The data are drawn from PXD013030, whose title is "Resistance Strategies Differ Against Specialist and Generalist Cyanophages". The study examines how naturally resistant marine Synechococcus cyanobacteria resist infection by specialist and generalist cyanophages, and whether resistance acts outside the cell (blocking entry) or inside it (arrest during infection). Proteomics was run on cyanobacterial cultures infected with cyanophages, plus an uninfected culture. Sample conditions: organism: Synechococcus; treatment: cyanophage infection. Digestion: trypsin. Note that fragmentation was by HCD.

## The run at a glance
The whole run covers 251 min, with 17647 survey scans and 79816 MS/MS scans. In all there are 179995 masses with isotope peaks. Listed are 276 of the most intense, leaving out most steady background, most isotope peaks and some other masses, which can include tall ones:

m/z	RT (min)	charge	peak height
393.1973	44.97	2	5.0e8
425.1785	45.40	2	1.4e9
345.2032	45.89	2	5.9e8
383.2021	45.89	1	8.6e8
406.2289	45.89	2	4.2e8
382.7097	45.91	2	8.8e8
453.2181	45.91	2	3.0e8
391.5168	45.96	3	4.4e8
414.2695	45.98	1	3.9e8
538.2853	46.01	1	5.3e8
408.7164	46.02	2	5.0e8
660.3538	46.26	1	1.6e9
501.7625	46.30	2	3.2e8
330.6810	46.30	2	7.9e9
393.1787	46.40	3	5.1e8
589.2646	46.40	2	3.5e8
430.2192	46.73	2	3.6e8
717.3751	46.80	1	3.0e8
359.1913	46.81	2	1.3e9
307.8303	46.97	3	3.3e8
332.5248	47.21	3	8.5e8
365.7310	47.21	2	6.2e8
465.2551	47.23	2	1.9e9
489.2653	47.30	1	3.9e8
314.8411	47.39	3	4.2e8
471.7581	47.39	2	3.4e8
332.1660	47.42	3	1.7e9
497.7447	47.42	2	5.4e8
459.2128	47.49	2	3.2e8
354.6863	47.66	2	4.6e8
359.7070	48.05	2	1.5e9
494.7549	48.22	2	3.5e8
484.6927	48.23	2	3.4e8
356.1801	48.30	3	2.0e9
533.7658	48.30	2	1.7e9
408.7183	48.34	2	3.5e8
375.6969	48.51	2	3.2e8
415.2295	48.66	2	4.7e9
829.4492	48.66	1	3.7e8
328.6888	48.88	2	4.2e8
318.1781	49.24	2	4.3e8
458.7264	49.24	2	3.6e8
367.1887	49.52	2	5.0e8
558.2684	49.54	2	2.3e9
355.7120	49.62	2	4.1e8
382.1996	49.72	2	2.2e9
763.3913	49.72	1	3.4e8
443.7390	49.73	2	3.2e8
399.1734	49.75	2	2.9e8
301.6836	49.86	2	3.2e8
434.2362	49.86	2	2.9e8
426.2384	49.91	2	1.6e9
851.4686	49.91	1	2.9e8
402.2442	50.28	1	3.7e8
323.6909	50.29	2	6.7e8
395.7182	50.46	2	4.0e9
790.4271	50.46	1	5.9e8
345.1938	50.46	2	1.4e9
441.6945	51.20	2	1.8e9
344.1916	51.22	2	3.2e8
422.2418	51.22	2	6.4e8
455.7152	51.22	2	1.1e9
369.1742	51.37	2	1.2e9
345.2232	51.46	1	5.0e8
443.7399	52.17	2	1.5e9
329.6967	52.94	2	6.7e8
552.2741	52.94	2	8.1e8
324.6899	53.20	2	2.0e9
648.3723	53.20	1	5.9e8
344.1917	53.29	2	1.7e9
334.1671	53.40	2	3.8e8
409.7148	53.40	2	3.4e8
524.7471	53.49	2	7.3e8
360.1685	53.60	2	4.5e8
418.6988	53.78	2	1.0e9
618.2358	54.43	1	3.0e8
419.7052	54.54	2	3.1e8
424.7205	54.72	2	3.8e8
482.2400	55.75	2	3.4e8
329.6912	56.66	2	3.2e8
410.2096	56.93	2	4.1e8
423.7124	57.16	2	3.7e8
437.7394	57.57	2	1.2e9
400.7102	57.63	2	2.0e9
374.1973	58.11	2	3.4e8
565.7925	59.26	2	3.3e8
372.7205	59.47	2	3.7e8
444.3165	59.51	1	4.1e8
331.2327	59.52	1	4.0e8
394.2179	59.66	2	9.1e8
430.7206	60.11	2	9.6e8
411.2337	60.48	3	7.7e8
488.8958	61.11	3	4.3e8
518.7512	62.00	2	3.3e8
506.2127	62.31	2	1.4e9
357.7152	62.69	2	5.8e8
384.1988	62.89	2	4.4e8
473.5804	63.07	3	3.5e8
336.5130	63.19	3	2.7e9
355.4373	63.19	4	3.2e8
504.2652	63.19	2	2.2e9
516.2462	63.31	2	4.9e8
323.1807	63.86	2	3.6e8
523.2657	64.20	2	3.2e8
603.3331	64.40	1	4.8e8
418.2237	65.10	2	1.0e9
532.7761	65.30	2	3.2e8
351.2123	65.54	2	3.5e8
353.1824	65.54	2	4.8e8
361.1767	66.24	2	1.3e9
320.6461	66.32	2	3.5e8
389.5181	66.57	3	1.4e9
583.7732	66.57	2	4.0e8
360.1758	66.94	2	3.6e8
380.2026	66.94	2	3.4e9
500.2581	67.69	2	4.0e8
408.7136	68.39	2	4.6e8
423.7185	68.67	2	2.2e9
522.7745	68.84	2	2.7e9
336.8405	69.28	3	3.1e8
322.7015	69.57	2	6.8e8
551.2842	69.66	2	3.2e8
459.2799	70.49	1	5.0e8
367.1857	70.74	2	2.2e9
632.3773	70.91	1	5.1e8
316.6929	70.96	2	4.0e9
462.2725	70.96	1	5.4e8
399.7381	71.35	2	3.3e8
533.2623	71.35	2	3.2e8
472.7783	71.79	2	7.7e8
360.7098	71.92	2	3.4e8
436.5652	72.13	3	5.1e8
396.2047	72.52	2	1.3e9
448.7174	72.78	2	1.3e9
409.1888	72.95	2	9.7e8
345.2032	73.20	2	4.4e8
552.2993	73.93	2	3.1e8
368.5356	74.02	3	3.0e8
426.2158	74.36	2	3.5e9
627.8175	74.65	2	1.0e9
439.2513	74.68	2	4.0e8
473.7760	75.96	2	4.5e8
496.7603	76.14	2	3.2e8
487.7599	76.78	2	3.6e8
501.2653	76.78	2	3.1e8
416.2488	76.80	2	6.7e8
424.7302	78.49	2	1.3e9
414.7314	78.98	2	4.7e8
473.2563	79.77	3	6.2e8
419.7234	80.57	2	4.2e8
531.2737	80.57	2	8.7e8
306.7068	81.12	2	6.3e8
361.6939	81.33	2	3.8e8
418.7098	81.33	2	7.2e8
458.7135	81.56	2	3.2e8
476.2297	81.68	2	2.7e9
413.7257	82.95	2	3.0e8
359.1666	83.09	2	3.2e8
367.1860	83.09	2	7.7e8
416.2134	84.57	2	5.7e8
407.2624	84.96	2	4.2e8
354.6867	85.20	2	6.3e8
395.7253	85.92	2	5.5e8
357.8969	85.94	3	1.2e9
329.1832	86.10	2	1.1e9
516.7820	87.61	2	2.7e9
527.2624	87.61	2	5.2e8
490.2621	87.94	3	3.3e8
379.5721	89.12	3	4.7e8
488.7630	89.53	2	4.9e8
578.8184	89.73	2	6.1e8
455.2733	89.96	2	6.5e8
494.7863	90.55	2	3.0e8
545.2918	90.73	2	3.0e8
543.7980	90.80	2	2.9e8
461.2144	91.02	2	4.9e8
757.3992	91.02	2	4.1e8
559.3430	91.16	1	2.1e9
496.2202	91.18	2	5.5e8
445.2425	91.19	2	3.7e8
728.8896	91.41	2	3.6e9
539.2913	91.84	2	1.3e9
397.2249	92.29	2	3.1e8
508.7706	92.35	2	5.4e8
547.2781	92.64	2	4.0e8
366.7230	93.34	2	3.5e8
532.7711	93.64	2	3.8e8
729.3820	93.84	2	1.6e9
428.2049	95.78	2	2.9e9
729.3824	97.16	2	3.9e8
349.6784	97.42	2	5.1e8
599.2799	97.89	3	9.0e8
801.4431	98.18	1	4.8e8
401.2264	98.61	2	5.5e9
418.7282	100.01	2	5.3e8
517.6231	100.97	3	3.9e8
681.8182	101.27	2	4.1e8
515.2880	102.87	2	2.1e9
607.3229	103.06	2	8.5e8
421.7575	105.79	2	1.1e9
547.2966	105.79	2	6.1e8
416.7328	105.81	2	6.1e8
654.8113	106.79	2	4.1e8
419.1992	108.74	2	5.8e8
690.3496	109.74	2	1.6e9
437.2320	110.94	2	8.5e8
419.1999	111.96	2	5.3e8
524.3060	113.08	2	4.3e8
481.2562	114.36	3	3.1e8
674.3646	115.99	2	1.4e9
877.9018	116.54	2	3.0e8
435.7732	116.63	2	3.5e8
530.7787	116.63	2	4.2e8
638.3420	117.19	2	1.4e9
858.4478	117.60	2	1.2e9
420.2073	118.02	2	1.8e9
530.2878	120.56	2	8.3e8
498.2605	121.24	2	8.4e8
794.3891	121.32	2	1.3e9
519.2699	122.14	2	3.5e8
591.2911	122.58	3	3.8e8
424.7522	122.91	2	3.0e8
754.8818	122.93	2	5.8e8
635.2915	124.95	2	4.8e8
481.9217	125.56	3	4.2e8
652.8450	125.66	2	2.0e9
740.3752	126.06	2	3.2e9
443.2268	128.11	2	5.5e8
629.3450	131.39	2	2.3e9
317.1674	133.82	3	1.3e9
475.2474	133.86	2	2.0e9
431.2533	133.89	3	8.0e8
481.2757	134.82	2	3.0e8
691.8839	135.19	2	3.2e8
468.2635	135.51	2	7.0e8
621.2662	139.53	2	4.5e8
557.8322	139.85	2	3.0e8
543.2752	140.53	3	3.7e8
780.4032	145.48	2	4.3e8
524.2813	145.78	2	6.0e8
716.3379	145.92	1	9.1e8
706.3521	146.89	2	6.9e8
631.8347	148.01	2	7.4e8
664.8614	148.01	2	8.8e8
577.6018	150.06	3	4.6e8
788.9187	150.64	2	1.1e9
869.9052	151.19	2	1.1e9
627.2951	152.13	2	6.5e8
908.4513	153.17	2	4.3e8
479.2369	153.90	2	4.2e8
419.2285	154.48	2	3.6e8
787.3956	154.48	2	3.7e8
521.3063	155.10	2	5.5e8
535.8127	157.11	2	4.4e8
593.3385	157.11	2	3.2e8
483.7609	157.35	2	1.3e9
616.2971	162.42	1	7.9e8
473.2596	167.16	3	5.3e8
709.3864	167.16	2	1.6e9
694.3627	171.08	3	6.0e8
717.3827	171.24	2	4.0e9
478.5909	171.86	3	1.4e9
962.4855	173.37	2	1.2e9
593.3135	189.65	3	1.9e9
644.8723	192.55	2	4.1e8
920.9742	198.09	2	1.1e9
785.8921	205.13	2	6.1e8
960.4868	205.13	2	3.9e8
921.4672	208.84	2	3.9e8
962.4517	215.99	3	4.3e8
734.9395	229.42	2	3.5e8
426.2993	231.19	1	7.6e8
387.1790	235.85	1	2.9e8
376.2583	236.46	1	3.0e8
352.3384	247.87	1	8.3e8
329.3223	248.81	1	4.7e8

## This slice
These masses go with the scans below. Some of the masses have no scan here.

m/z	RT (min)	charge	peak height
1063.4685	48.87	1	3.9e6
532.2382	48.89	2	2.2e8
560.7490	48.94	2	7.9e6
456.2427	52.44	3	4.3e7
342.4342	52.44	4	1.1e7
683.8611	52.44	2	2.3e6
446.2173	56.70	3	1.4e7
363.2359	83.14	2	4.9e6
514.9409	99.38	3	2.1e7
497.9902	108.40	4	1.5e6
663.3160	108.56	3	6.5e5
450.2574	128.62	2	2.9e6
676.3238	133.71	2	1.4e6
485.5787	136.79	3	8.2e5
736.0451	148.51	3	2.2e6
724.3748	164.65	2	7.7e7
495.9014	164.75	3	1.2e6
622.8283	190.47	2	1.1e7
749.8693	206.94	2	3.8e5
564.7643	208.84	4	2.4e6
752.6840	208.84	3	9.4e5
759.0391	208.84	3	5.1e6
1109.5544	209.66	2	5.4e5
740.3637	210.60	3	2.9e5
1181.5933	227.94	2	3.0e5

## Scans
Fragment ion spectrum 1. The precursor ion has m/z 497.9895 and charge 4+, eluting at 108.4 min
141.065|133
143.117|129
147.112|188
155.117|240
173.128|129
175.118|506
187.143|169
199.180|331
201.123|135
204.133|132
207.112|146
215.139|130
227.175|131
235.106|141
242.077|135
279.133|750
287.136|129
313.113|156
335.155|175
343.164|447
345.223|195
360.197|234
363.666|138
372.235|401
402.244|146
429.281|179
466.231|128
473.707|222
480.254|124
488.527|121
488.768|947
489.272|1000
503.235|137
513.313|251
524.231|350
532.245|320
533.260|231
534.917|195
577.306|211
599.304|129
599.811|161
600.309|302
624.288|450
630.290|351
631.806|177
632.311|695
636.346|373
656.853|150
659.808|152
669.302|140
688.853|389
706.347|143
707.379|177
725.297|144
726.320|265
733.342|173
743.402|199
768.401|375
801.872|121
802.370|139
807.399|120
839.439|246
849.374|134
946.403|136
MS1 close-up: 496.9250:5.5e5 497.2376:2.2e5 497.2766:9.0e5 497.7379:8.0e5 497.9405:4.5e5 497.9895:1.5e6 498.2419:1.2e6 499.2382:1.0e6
Annotation: 175.118 [y1 +R], 360.197 [y3 +QG], 532.245 [y5 +GD], 669.302 [y6 +H], 335.155 [y6 2+], 726.320 [y7 +G], 363.666 [y7 2+], 946.403 [y9 +GY], 473.707 [y9 2+], 524.231 [y10 2+ +T], 624.288 [y12 2+ +SL], 659.808 [y13 2+ +A], 733.342 [y14 2+ +F], 801.872 [y15 2+ +H], 534.917 [y15 3+], 630.290 [y18 3+ +GTQ], 631.806 [b12 2+], 632.311 [b12 2+ M+1], 802.370 [y15 2+ M+1]
Shortlist:
  VGTQHFASLTGYGHGDQGR via the M+1 peak | confident

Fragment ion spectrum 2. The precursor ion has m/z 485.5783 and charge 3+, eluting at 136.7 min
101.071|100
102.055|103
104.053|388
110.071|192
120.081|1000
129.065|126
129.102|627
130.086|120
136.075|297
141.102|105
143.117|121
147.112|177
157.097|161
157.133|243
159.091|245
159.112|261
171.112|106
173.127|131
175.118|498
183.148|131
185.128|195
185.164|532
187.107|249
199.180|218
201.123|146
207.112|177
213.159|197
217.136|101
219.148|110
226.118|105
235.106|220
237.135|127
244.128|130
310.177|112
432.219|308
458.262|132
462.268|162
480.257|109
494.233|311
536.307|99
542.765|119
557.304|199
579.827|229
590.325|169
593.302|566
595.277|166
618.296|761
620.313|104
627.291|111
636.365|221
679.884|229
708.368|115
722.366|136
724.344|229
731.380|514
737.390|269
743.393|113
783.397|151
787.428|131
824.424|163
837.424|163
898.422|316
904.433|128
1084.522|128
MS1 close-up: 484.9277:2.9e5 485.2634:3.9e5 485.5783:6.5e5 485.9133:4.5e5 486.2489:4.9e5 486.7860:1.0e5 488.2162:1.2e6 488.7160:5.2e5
Annotation: 175.118 [y1 +R], 432.219 [y3 +QE], 618.296 [y4 +W], 731.380 [y5 +L], 237.135 [b2 +VH], 494.233 [b4 +EQ], 593.302 [b5 +V], 724.344 [b6 +M], 837.424 [b7 +L], 101.071 [Imm-Q], 102.055 [Imm-E], 104.053 [Imm-M], 110.071 [Imm-H], 159.091 [Imm-W]
Shortlist:
  VHEQVMLWQER | confident

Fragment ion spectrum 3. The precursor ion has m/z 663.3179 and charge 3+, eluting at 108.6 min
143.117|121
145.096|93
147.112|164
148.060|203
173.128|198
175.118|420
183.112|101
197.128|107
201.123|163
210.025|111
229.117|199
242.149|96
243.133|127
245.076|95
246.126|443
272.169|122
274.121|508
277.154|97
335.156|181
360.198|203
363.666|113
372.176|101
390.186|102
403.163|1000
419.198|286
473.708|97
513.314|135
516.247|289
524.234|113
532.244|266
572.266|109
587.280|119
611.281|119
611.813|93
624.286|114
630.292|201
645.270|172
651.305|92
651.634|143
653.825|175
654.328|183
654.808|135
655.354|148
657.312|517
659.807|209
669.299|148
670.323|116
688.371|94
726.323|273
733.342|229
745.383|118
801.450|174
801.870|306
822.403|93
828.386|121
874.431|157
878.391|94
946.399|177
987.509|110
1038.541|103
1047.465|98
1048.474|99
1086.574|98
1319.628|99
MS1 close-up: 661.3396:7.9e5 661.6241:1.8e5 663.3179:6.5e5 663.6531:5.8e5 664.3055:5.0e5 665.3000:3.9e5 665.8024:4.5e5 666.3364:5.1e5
Annotation: 175.118 [y1 +R], 360.198 [y3 +QG], 532.244 [y5 +GD], 669.299 [y6 +H], 335.156 [y6 2+], 726.323 [y7 +G], 363.666 [y7 2+], 946.399 [y9 +GY], 473.708 [y9 2+], 1047.465 [y10 +T], 524.234 [y10 2+], 624.286 [y12 2+ +SL], 659.807 [y13 2+ +A], 733.342 [y14 2+ +F], 801.870 [y15 2+ +H], 611.281 [y17 3+ +TQ], 630.292 [y18 3+ +G], 670.323 [b6], 828.386 [b8 +AS], 1319.628 [b13], 572.266 [y11-NH3 2+], 657.312 [parent-H2O 3+], 1048.474 [y10 M+1]
Shortlist:
  VGTQHFASLTGYGHGDQGR | confident

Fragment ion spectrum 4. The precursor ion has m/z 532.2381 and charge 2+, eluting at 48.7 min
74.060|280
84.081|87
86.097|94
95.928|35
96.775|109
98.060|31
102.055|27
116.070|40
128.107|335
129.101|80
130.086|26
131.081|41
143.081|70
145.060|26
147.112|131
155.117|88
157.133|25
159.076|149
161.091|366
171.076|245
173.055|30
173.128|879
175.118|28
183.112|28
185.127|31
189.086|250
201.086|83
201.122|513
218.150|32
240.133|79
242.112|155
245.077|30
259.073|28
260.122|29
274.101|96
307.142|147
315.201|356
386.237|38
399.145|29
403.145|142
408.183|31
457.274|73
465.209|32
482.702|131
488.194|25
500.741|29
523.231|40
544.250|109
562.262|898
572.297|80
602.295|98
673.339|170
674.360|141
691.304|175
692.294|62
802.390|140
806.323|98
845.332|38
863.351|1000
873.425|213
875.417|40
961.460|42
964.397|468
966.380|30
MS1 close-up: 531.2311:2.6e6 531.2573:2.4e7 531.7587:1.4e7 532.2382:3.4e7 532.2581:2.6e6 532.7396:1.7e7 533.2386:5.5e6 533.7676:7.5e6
Annotation: 147.112 [y1 +K], 307.142 [y2 +C[Carbamidomethyl]], 465.209 [y4 +GT], 562.262 [y5 +P], 691.304 [y6 +E], 806.323 [y7 +D], 863.351 [y8 +G], 964.397 [y9 +T], 482.702 [y9 2+], 201.122 [b2 +VT], 129.101 [y1-H2O], 130.086 [y1-NH3], 544.250 [y5-H2O], 845.332 [y8-H2O], 183.112 [b2-H2O], 240.133 [b3-H2O], 173.128 [a2], 523.231 [parent-H2O 2+], 131.081 [internal-TG-CO], 145.060 [internal-GD-CO], 159.076 [internal-TG], 173.055 [internal-GD], 245.077 [internal-DE], 274.101 [internal-TGD], 399.145 [internal-GDEP], 403.145 [internal-TGDE], 74.060 [Imm-T], 84.081 [Imm-K-NH3], 102.055 [Imm-E]
Shortlist:
  VTGDEPGTC[Carbamidomethyl]K | confident
Probably co-isolated: TSAETDAAPAK [z=2] - 189.086 [b2], 218.150 [y2], 260.122 [b3], 315.201 [y3], 386.237 [y4], 457.274 [y5], 572.297 [y6], 802.390 [y8], 873.425 [y9]

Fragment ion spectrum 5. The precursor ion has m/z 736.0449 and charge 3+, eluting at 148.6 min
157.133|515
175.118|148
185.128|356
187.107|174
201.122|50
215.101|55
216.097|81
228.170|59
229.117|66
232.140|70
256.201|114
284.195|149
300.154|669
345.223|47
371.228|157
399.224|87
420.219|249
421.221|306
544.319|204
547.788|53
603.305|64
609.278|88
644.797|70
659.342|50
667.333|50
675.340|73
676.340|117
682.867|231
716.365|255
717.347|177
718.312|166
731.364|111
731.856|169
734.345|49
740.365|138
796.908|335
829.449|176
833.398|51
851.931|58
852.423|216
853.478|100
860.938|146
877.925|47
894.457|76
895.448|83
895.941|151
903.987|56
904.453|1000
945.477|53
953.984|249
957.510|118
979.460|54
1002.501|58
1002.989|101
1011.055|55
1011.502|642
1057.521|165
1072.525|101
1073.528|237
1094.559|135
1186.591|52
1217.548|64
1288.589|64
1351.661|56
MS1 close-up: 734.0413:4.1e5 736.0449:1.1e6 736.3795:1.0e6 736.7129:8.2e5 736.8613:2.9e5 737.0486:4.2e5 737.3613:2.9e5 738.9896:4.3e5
Annotation: 175.118 [y1 +R], 232.140 [y2 +G], 345.223 [y3 +L], 544.319 [y5 +AQ], 659.342 [y6 +D], 716.365 [y7 +G], 829.449 [y8 +L], 957.510 [y9 +Q], 1094.559 [y10 +H], 547.788 [y10 2+], 1351.661 [y12 +EQ], 676.340 [y12 2+], 740.365 [y13 2+ +Q], 796.908 [y14 2+ +L], 860.938 [y15 2+ +Q], 904.453 [y16 2+ +S], 953.984 [y17 2+ +V], 1011.502 [y18 2+ +D], 185.128 [b2 +AL], 300.154 [b3 +D], 399.224 [b4 +V], 603.305 [y11-NH3 2+], 667.333 [y12-H2O 2+], 731.364 [y13-H2O 2+], 731.856 [y13-NH3 2+], 851.931 [y15-H2O 2+], 852.423 [y15-NH3 2+], 895.448 [y16-H2O 2+], 895.941 [y16-NH3 2+], 945.477 [y17-NH3 2+], 1002.501 [y18-H2O 2+], 1002.989 [y18-NH3 2+], 157.133 [a2], 371.228 [a4], 187.107 [internal-VS], 201.122 [internal-LD-CO], 215.101 [internal-DV], 216.097 [internal-SQ], 229.117 [internal-LD]
Shortlist:
  ALDVSQLQEQHQLGDAQLGR | confident
Probably co-isolated: LAAC[Carbamidomethyl]YM[Oxidation]ESLASLK [z=2] - 894.457 [y8], 1057.521 [y9], 1217.548 [y10], 1288.589 [y11]

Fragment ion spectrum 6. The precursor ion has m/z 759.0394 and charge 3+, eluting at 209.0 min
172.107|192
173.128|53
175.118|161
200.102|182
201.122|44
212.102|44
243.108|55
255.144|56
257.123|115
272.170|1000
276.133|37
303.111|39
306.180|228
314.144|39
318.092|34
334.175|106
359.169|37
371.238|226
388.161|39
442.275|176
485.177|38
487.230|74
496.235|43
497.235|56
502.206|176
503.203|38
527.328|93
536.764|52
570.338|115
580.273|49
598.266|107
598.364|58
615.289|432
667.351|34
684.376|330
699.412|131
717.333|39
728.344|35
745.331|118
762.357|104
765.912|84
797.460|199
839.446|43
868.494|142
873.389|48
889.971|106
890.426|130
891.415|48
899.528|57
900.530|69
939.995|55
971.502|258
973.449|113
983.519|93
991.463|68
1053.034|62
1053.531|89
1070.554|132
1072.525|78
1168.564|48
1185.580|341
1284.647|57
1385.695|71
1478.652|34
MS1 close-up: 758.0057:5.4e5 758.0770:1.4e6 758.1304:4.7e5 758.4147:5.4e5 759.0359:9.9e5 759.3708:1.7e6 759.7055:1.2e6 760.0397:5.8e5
Annotation: 175.118 [y1 +R], 272.170 [y2 +P], 371.238 [y3 +V], 442.275 [y4 +A], 570.338 [y5 +Q], 684.376 [y6 +N], 797.460 [y7 +L], 868.494 [y8 +A], 983.519 [y9 +D], 1070.554 [y10 +S], 1185.580 [y11 +D], 1284.647 [y12 +V], 1385.695 [y13 +T], 200.102 [b2 +[Carbamidomethyl]-AA], 257.123 [b3 +G], 388.161 [b4 +M], 502.206 [b5 +N], 615.289 [b6 +L], 762.357 [b7 +F], 991.463 [b9 +QT], 1478.652 [b14], 255.144 [y2-NH3], 667.351 [y6-NH3], 334.175 [y6-NH3 2+], 1053.531 [y10-NH3], 1168.564 [y11-NH3], 485.177 [b5-NH3], 598.266 [b6-NH3], 745.331 [b7-NH3], 873.389 [b8-NH3], 973.449 [b9-H2O], 1072.525 [b10-H2O], 172.107 [a2], 173.128 [internal-TV-CO], 201.122 [internal-TV], 243.108 [internal-NQ], 276.133 [internal-FQ], 303.111 [internal-GMN], 314.144 [internal-NQA], 318.092 [internal-DSD]
Shortlist:
  [Carbamidomethyl]-AAGMNLFQTVDSDALNQAVPR | leaning

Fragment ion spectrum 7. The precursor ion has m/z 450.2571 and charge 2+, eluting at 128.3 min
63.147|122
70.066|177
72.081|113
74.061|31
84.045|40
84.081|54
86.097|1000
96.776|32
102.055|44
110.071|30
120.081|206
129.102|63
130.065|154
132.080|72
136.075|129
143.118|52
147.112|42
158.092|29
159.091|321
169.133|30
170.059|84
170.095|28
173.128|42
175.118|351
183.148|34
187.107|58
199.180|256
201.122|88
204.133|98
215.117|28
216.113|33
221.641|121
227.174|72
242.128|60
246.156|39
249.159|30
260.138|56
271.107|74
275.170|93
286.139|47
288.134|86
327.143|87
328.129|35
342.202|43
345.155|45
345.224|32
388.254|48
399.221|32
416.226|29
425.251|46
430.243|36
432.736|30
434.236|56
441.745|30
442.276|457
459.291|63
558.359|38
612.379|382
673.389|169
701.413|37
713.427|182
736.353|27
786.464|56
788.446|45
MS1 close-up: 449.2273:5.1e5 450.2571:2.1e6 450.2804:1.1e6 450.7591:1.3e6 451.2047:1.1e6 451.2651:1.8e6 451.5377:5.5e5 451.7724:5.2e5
Annotation: 175.118 [y1 +R], 246.156 [y2 +A], 345.224 [y3 +V], 442.276 [y4 +P], 221.641 [y4 2+], 612.379 [y6 +GI], 713.427 [y7 +T], 288.134 [b2 +WT], 345.155 [b3 +G], 158.092 [y1-NH3], 425.251 [y4-NH3], 327.143 [b3-H2O], 260.138 [a2], 441.745 [parent-NH3 2+], 70.066 [Imm-P], 72.081 [Imm-V], 74.061 [Imm-T], 86.097 [Imm-L/I], 159.091 [Imm-W]
Shortlist:
  WTGIPVAR | confident

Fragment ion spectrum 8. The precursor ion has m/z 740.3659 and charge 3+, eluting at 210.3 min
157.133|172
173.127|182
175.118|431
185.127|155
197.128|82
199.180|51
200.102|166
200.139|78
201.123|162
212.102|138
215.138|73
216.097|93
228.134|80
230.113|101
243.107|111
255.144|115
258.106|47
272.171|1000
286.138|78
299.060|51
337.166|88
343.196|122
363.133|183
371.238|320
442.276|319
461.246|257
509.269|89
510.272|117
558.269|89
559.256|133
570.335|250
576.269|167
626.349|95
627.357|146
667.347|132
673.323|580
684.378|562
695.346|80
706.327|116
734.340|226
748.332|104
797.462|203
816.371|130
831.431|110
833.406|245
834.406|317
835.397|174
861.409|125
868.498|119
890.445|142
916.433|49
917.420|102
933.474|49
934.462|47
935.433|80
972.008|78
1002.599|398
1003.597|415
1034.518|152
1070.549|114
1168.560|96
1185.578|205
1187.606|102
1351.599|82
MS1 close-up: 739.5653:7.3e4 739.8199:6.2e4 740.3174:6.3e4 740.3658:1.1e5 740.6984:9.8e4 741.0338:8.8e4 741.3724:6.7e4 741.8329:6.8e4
Annotation: 175.118 [y1 +R], 272.171 [y2 +P], 371.238 [y3 +V], 442.276 [y4 +A], 570.335 [y5 +Q], 684.378 [y6 +N], 797.462 [y7 +L], 868.498 [y8 +A], 1070.549 [y10 +SD], 1185.578 [y11 +D], 200.102 [b3 +AAG], 558.269 [b6 +MNL], 255.144 [y2-NH3], 667.347 [y6-NH3], 1168.560 [y11-NH3], 816.371 [b8-NH3], 916.433 [b9-H2O], 917.420 [b9-NH3], 157.133 [internal-AL-CO], 173.127 [internal-TV-CO], 185.127 [internal-AL], 197.128 [internal-VP], 200.139 [internal-NL-CO], 201.123 [internal-TV], 212.102 [internal-QT-H2O], 228.134 [internal-NL], 230.113 [internal-QT], 243.107 [internal-NQ]
Shortlist:
  AAGMNLFQTVDSDALNQAVPR via the M+1 peak | tentative
  AAGMN[Deamidated]LFQTVDSDALNQAVPR | tentative

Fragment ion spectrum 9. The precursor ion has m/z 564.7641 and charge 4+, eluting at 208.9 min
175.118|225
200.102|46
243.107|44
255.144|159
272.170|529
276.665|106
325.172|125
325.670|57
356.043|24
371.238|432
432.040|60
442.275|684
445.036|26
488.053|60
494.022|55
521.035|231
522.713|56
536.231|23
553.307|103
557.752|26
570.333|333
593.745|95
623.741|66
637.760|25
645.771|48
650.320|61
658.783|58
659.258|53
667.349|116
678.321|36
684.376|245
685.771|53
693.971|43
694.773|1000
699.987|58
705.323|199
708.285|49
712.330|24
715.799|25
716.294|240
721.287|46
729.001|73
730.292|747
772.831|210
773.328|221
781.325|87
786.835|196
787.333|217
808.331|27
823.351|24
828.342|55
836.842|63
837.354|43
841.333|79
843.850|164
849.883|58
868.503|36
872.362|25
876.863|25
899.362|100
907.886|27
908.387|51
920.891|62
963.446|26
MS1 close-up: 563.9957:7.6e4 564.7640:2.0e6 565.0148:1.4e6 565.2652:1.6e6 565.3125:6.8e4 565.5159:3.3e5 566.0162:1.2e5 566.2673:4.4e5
Annotation: 175.118 [y1 +R], 272.170 [y2 +P], 371.238 [y3 +V], 442.275 [y4 +A], 570.333 [y5 +Q], 684.376 [y6 +N], 868.503 [y8 +AL], 712.330 [y13 2+], 849.883 [y15 2+ +FQ], 963.446 [y17 2+ +NL], 200.102 [b3 +AAG], 255.144 [y2-NH3], 553.307 [y5-NH3], 667.349 [y6-NH3]
Shortlist:
  AAGMNLFQTVDSDALNQAVPR + a calcium ion in place of two protons (+37.947 Da) (site open) | fairly confident

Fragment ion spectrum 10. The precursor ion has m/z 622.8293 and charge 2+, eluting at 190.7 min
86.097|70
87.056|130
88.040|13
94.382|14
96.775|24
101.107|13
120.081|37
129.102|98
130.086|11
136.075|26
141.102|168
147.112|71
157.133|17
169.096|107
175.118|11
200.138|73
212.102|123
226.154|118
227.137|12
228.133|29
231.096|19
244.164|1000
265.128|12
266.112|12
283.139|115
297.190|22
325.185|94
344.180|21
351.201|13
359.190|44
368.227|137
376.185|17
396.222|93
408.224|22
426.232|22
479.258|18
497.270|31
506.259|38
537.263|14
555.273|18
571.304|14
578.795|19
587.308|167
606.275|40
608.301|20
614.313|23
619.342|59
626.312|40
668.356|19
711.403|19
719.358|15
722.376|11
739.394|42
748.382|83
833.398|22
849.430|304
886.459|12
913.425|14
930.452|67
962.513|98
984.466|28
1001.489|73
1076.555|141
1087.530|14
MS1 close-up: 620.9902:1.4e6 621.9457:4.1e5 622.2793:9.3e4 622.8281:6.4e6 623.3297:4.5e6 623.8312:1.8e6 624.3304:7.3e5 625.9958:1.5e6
Annotation: no ion series assigned
Shortlist: unidentified

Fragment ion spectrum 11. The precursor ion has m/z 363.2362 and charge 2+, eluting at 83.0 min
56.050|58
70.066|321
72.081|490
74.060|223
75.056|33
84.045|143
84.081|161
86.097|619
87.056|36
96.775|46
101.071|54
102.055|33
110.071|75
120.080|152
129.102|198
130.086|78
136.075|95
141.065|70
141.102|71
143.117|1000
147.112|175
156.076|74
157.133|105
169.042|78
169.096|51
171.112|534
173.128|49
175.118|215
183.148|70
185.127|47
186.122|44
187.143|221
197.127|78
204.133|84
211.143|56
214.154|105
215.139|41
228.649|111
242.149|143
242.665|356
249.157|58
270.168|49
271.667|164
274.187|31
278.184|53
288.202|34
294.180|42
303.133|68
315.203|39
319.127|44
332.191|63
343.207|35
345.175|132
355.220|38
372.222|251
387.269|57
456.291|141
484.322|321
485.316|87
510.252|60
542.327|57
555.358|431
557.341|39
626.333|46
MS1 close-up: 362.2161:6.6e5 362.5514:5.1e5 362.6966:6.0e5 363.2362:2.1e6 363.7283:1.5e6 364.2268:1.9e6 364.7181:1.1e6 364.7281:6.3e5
Annotation: 175.118 [y1 +R], 274.187 [y2 +V], 387.269 [y3 +L], 484.322 [y4 +P], 242.665 [y4 2+], 555.358 [y5 +A], 278.184 [y5 2+], 171.112 [b2 +AV], 242.149 [b3 +A], 143.117 [a2], 214.154 [a3], 141.102 [internal-AP-CO], 169.096 [internal-AP], 183.148 [internal-PL-CO], 211.143 [internal-PL], 70.066 [Imm-P], 72.081 [Imm-V], 86.097 [Imm-L/I]
Shortlist:
  AVAPLVR | fairly confident

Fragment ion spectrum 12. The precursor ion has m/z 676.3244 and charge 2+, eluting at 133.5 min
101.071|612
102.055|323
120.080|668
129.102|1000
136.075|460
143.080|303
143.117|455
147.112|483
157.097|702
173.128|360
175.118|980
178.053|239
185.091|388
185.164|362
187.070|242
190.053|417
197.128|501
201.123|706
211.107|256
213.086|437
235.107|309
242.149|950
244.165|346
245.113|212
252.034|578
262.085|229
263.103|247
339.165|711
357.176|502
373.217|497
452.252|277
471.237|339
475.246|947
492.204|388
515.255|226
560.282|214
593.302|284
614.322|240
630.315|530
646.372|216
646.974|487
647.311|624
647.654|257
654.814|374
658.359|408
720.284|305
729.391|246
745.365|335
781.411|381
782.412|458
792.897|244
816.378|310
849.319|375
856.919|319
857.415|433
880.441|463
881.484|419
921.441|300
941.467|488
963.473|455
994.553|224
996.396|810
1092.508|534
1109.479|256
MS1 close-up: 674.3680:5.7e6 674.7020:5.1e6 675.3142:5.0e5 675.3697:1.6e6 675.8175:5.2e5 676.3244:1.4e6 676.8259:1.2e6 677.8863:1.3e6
Annotation: 175.118 [y1 +R], 373.217 [y3 +PT], 630.315 [y6 +AAD], 729.391 [y7 +V], 941.467 [y9 +PD], 471.237 [y9 2+], 197.128 [a2], 101.071 [Imm-Q]
Shortlist:
  [Gln->pyro-Glu]-QLADPDVAADPTR | fairly confident

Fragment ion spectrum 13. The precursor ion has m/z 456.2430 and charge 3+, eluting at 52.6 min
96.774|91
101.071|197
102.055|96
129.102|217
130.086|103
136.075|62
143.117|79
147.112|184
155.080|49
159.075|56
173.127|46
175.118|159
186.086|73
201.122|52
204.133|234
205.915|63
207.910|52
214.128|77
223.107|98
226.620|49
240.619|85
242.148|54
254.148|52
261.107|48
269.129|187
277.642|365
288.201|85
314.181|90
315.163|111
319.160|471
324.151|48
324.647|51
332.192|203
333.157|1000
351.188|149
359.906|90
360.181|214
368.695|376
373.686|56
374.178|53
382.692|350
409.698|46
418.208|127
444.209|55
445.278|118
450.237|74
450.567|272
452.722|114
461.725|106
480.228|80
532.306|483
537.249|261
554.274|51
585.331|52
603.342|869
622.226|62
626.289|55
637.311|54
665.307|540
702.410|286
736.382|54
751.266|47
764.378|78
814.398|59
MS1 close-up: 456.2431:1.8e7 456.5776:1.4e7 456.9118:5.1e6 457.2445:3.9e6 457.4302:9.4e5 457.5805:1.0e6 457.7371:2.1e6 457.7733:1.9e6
Annotation: 147.112 [y1 +K], 204.133 [y2 +G], 332.192 [y3 +Q], 445.278 [y4 +L], 532.306 [y5 +S], 603.342 [y6 +A], 702.410 [y7 +V], 214.128 [b2 +GR], 351.188 [b3 +H], 480.228 [b4 +E], 240.619 [b4 2+], 537.249 [b5 +G], 269.129 [b5 2+], 665.307 [b6 +Q], 333.157 [b6 2+], 764.378 [b7 +V], 382.692 [b7 2+], 418.208 [b8 2+ +A], 461.725 [b9 2+ +S], 129.102 [y1-H2O], 130.086 [y1-NH3], 314.181 [y3-H2O], 315.163 [y3-NH3], 585.331 [y6-H2O], 324.151 [b6-H2O 2+], 324.647 [b6-NH3 2+], 373.686 [b7-H2O 2+], 374.178 [b7-NH3 2+], 409.698 [b8-NH3 2+], 452.722 [b9-H2O 2+], 637.311 [a6], 736.382 [a7], 450.237 [parent-H2O 3+], 450.567 [parent-NH3 3+], 159.075 [internal-AS], 173.127 [internal-SL-CO], 186.086 [internal-GQ], 201.122 [internal-SL], 242.148 [internal-LQ], 101.071 [Imm-Q], 102.055 [Imm-E]
Shortlist:
  GRHEGQVASLQGK | confident

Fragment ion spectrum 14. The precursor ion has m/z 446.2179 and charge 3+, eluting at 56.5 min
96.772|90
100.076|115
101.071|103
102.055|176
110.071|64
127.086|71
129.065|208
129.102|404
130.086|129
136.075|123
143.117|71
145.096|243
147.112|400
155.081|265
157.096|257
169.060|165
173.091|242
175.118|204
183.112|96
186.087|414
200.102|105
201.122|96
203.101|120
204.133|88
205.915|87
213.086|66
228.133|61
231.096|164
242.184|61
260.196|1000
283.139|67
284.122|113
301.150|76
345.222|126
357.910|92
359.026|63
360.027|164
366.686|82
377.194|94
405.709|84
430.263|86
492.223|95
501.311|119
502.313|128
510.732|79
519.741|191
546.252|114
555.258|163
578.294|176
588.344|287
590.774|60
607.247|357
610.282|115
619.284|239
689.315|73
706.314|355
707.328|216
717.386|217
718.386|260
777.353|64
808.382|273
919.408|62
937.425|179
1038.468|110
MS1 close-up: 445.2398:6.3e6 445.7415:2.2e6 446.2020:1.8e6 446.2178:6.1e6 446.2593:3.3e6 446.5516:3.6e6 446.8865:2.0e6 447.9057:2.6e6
Annotation: no ion series assigned
Shortlist: not identified

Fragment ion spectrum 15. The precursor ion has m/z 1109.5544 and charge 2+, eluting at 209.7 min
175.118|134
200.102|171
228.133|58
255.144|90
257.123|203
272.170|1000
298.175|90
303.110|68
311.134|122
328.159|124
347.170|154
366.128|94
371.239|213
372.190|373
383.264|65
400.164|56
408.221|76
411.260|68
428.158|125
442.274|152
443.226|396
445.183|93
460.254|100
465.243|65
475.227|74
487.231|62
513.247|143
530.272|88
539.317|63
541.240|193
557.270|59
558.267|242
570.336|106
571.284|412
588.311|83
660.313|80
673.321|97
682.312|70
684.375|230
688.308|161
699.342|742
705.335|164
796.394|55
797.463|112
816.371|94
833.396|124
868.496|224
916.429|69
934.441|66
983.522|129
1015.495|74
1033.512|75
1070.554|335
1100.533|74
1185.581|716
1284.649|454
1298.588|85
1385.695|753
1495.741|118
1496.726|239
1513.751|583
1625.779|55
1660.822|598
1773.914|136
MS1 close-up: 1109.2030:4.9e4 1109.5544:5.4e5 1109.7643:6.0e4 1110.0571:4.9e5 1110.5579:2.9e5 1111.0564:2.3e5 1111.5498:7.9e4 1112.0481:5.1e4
Relative to scan 9, this peptide measures about 37.93 Da lighter. Shared peaks include that scan's b3, y1, y2, y3, y4, y5, y6 and y8.
Annotation: 175.118 [y1 +R], 272.170 [y2 +P], 371.239 [y3 +V], 442.274 [y4 +A], 570.336 [y5 +Q], 684.375 [y6 +N], 797.463 [y7 +L], 868.496 [y8 +A], 983.522 [y9 +D], 1070.554 [y10 +S], 1185.581 [y11 +D], 1284.649 [y12 +V], 1385.695 [y13 +T], 1513.751 [y14 +Q], 1660.822 [y15 +F], 1773.914 [y16 +L], 200.102 [b3 +AAG], 445.183 [b5 +MN], 558.267 [b6 +L], 705.335 [b7 +F], 833.396 [b8 +Q], 934.441 [b9 +T], 1033.512 [b10 +V], 255.144 [y2-NH3], 1495.741 [y14-H2O], 1496.726 [y14-NH3], 428.158 [b5-NH3], 541.240 [b6-NH3], 688.308 [b7-NH3], 816.371 [b8-NH3], 916.429 [b9-H2O], 1015.495 [b10-H2O], 530.272 [a6], 1100.533 [parent-H2O 2+], 228.133 [internal-NL], 303.110 [internal-GMN]
Shortlist:
  AAGMNLFQTVDSDALNQAVPR | fairly confident

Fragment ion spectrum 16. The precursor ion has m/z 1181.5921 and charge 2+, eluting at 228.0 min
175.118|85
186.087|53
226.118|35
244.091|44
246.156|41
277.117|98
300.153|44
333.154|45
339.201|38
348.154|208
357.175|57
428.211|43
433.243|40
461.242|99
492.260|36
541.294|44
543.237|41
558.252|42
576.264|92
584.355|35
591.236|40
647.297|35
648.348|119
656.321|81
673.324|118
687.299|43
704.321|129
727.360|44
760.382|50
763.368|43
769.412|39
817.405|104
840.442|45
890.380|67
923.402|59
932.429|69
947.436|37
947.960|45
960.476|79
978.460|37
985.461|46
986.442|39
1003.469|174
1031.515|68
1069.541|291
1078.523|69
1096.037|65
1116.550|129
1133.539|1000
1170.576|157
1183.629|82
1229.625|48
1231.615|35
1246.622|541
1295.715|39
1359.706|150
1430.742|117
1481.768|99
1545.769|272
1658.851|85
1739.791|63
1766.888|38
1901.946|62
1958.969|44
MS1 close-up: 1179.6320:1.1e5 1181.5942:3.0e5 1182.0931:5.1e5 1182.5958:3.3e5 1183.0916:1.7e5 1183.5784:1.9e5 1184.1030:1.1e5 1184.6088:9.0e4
Annotation: 175.118 [y1 +R], 246.156 [y2 +A], 492.260 [y4 +M[Oxidation]V], 648.348 [y6 +GV], 763.368 [y7 +D], 923.402 [y8 +C[Carbamidomethyl]], 1133.539 [y10 +PL], 1246.622 [y11 +L], 1359.706 [y12 +I], 1430.742 [y13 +A], 1545.769 [y14 +D], 1658.851 [y15 +I], 1901.946 [y17 +DQ], 277.117 [b2 +FE], 348.154 [b3 +A], 461.242 [b4 +I], 576.264 [b5 +D], 704.321 [b6 +Q], 817.405 [b7 +I], 932.429 [b8 +D], 1003.469 [b9 +A], 1116.550 [b10 +I], 1229.625 [b11 +L], 1069.541 [y10-CH4SO], 1295.715 [y12-CH4SO], 1481.768 [y14-CH4SO], 558.252 [b5-H2O], 687.299 [b6-NH3], 985.461 [b9-H2O], 986.442 [b9-NH3], 433.243 [a4], 244.091 [internal-DQ], 300.153 [internal-AID], 357.175 [internal-IDQ], 428.211 [internal-AIDQ]
Shortlist:
  FEAIDQIDAILPLC[Carbamidomethyl]DGVM[Oxidation]VAR | confident

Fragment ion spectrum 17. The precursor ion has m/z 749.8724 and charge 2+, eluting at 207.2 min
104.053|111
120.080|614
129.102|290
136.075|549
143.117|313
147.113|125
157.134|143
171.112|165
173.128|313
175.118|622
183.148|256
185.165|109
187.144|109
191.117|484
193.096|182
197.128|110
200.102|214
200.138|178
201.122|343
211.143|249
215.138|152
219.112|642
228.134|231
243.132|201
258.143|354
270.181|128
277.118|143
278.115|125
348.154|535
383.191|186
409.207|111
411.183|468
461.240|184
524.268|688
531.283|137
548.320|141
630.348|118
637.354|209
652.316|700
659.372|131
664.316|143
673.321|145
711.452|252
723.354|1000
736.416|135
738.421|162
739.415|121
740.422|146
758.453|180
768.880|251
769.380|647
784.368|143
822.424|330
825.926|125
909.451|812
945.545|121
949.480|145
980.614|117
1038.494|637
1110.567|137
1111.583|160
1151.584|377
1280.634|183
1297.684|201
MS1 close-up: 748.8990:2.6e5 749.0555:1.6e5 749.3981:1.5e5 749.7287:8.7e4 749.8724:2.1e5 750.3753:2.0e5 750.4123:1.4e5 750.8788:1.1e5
Annotation: 175.118 [y1 +R], 524.268 [y3 +YW], 652.316 [y5 +GA], 723.354 [y6 +A], 822.424 [y7 +V], 909.451 [y8 +S], 1038.494 [y9 +E], 1151.584 [y10 +L], 1280.634 [y11 +E], 219.112 [b2 +AF], 348.154 [b3 +E], 461.240 [b4 +L], 191.117 [a2], 143.117 [internal-VA-CO], 171.112 [internal-VA], 200.102 [internal-AGA], 215.138 [internal-EL-CO], 228.134 [internal-VAG], 243.132 [internal-EL], 258.143 [internal-SVA], 277.118 [internal-FE], 120.080 [Imm-F], 136.075 [Imm-Y]
Shortlist:
  AFELESVAGAYWR | confident

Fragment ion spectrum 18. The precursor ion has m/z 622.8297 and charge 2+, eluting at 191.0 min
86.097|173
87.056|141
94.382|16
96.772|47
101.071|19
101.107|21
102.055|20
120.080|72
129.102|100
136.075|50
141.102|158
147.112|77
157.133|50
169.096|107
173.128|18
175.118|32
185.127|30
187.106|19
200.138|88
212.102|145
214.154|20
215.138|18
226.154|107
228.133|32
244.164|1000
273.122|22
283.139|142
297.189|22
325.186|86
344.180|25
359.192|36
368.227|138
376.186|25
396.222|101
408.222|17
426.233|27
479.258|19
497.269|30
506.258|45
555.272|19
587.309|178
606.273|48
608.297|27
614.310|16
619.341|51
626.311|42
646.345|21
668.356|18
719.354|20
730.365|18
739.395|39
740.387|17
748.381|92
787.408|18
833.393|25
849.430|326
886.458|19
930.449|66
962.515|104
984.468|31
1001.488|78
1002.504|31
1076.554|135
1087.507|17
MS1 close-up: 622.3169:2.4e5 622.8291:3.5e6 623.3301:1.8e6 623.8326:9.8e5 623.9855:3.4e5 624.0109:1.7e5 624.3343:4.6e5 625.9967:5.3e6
Annotation: no ion series assigned
Shortlist: no reliable match

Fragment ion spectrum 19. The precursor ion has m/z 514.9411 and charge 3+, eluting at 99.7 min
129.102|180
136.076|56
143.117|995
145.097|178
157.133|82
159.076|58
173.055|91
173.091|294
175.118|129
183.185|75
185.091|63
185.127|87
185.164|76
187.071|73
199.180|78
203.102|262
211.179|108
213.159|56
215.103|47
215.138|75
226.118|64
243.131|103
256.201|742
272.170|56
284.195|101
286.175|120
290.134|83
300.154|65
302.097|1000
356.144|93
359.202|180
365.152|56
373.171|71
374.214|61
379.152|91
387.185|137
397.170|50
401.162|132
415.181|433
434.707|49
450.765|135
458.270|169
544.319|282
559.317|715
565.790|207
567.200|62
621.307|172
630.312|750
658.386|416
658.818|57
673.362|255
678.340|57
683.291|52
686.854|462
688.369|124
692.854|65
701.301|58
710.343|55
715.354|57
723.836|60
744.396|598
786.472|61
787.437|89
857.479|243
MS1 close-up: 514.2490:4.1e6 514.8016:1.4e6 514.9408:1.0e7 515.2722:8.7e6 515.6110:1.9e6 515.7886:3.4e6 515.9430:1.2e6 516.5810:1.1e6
Annotation: no ion series assigned
Shortlist: not identified

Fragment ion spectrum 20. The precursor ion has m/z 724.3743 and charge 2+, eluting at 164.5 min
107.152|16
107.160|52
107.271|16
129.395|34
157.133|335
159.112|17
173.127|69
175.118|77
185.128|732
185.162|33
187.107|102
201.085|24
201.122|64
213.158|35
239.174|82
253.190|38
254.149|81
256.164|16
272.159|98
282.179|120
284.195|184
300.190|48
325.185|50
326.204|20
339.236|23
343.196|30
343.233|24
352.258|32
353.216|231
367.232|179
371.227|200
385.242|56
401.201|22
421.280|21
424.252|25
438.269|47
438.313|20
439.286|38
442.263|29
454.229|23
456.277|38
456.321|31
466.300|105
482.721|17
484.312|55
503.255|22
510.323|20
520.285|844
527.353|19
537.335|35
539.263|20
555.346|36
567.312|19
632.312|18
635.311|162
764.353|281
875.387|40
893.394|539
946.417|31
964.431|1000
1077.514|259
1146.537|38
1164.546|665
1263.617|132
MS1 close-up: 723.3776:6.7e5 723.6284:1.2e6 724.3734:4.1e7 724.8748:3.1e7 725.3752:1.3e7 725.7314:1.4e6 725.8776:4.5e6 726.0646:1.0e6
Annotation: 175.118 [y1 +R], 520.285 [y4 +PTF], 635.311 [y5 +D], 764.353 [y6 +E], 893.394 [y7 +E], 964.431 [y8 +A], 482.721 [y8 2+], 1077.514 [y9 +L], 539.263 [y9 2+], 1164.546 [y10 +S], 1263.617 [y11 +V], 632.312 [y11 2+], 185.128 [b2 +AL], 284.195 [b3 +V], 371.227 [b4 +S], 484.312 [b5 +L], 555.346 [b6 +A], 503.255 [y4-NH3], 875.387 [y7-H2O], 946.417 [y8-H2O], 1146.537 [y10-H2O], 353.216 [b4-H2O], 466.300 [b5-H2O], 537.335 [b6-H2O], 157.133 [a2], 343.233 [a4], 527.353 [a6], 159.112 [internal-VS-CO], 173.127 [internal-SL-CO], 185.162 [internal-LV-CO], 187.107 [internal-VS], 201.085 [internal-AE], 201.122 [internal-SL], 213.158 [internal-LV], 254.149 [internal-SLA-H2O], 272.159 [internal-SLA], 282.179 [internal-LVS-H2O], 300.190 [internal-LVS], 401.201 [internal-SLAE]
Shortlist:
  ALVSLAEEDPTFR | confident

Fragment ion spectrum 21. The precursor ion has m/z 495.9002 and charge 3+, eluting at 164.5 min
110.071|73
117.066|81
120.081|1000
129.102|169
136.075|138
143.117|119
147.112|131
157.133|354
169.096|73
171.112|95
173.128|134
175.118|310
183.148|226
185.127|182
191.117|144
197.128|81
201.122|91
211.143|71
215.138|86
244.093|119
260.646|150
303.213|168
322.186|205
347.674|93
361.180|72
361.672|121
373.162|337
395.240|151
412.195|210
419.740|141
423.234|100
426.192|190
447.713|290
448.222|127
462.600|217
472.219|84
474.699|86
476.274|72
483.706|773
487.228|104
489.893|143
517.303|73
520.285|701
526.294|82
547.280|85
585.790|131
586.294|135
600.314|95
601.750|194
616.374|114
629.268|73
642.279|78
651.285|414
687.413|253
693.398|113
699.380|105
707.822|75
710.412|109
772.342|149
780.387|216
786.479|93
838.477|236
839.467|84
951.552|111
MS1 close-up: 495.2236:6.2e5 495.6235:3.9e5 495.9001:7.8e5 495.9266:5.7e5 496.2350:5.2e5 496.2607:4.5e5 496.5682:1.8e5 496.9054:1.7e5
Against scan 20, this peptide measures about 37.94 Da heavier. The peaks in common include that scan's b2, y1 and y4. Shifted by that mass, divided by the ion's charge: that scan's y11 2+ to 651.285.
Annotation: 175.118 [y1 +R], 322.186 [y2 +F], 423.234 [y3 +T], 520.285 [y4 +P], 260.646 [y4 2+], 601.750 [y10 2+], 651.285 [y11 2+ +V], 707.822 [y12 2+ +L], 472.219 [y12 3+], 185.127 [b2 +AL], 642.279 [y11-H2O 2+], 157.133 [a2], 489.893 [parent-H2O 3+], 120.081 [Imm-F]
Shortlist:
  ALVSLAEEDPTFR with a calcium ion in place of two protons (+37.947 Da) (unlocalised) | fairly confident

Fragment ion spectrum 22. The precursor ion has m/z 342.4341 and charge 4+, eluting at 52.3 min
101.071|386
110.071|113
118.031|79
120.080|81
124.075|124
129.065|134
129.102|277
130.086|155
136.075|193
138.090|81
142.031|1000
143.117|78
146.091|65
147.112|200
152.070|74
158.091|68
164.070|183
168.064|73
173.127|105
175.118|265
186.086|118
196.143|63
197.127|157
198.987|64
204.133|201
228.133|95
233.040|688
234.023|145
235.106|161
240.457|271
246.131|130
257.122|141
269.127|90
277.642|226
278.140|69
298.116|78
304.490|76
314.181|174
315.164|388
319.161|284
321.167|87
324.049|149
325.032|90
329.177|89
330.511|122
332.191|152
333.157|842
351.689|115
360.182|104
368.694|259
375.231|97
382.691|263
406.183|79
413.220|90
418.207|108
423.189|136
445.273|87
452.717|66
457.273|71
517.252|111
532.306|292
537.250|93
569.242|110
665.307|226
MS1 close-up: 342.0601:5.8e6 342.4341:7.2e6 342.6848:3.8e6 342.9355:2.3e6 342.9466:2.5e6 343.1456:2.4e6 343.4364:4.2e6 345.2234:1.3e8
Same neutral mass as scan 13, at another charge and at about the same time. The peaks in common include that scan's b6 2+, b7 2+, b8 2+, y1, y2, y3, y4 and y5.
Annotation: 147.112 [y1 +K], 204.133 [y2 +G], 332.191 [y3 +Q], 445.273 [y4 +L], 532.306 [y5 +S], 537.250 [b5], 269.127 [b5 2+], 665.307 [b6 +Q], 333.157 [b6 2+], 382.691 [b7 2+ +V], 418.207 [b8 2+ +A], 129.102 [y1-H2O], 130.086 [y1-NH3], 314.181 [y3-H2O], 315.164 [y3-NH3], 452.717 [b9-H2O 2+], 101.071 [Imm-Q], 110.071 [Imm-H]
Shortlist:
  GRHEGQVASLQGK | confident

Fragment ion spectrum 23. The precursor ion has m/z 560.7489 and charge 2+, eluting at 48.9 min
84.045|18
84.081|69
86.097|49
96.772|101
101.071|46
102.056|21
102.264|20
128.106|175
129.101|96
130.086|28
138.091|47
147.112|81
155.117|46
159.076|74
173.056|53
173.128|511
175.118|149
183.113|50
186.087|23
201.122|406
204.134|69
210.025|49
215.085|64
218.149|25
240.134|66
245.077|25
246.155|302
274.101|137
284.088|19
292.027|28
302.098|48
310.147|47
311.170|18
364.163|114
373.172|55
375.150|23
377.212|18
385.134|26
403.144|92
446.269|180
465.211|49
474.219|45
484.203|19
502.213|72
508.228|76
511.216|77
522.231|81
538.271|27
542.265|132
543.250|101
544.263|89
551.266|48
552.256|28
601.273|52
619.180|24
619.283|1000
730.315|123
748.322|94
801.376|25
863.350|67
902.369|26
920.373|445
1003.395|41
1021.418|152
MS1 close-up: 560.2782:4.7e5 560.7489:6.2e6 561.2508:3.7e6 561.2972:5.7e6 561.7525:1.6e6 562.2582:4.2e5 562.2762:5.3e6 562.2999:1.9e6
Annotation: no ion series assigned
Shortlist: unidentified

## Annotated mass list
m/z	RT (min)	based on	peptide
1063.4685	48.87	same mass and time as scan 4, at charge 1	VTGDEPGTC[Carbamidomethyl]K
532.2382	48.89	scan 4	VTGDEPGTC[Carbamidomethyl]K
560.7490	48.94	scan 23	not assigned
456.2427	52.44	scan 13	GRHEGQVASLQGK
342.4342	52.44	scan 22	GRHEGQVASLQGK
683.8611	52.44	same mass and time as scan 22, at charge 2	GRHEGQVASLQGK
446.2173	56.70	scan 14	not assigned
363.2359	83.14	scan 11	AVAPLVR
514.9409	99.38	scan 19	not assigned
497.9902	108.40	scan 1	VGTQHFASLTGYGHGDQGR via the M+1 peak
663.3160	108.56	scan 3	VGTQHFASLTGYGHGDQGR
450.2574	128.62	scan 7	WTGIPVAR
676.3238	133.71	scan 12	[Gln->pyro-Glu]-QLADPDVAADPTR
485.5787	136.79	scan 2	VHEQVMLWQER
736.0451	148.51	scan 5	ALDVSQLQEQHQLGDAQLGR
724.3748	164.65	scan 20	ALVSLAEEDPTFR
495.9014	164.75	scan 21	ALVSLAEEDPTFR plus a calcium ion in place of two protons (+37.947 Da), site not determined
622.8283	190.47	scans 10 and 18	not assigned
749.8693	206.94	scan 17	AFELESVAGAYWR
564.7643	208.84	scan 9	AAGMNLFQTVDSDALNQAVPR and a calcium ion in place of two protons (+37.947 Da), position not fixed by the fragments
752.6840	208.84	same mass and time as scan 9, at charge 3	AAGMNLFQTVDSDALNQAVPR plus a calcium ion in place of two protons (+37.947 Da), site not determined
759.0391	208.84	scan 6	[Carbamidomethyl]-AAGMNLFQTVDSDALNQAVPR (uncertain)
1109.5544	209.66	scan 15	AAGMNLFQTVDSDALNQAVPR
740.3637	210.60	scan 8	AAGMNLFQTVDSDALNQAVPR via the M+1 peak (uncertain)
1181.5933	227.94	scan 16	FEAIDQIDAILPLC[Carbamidomethyl]DGVM[Oxidation]VAR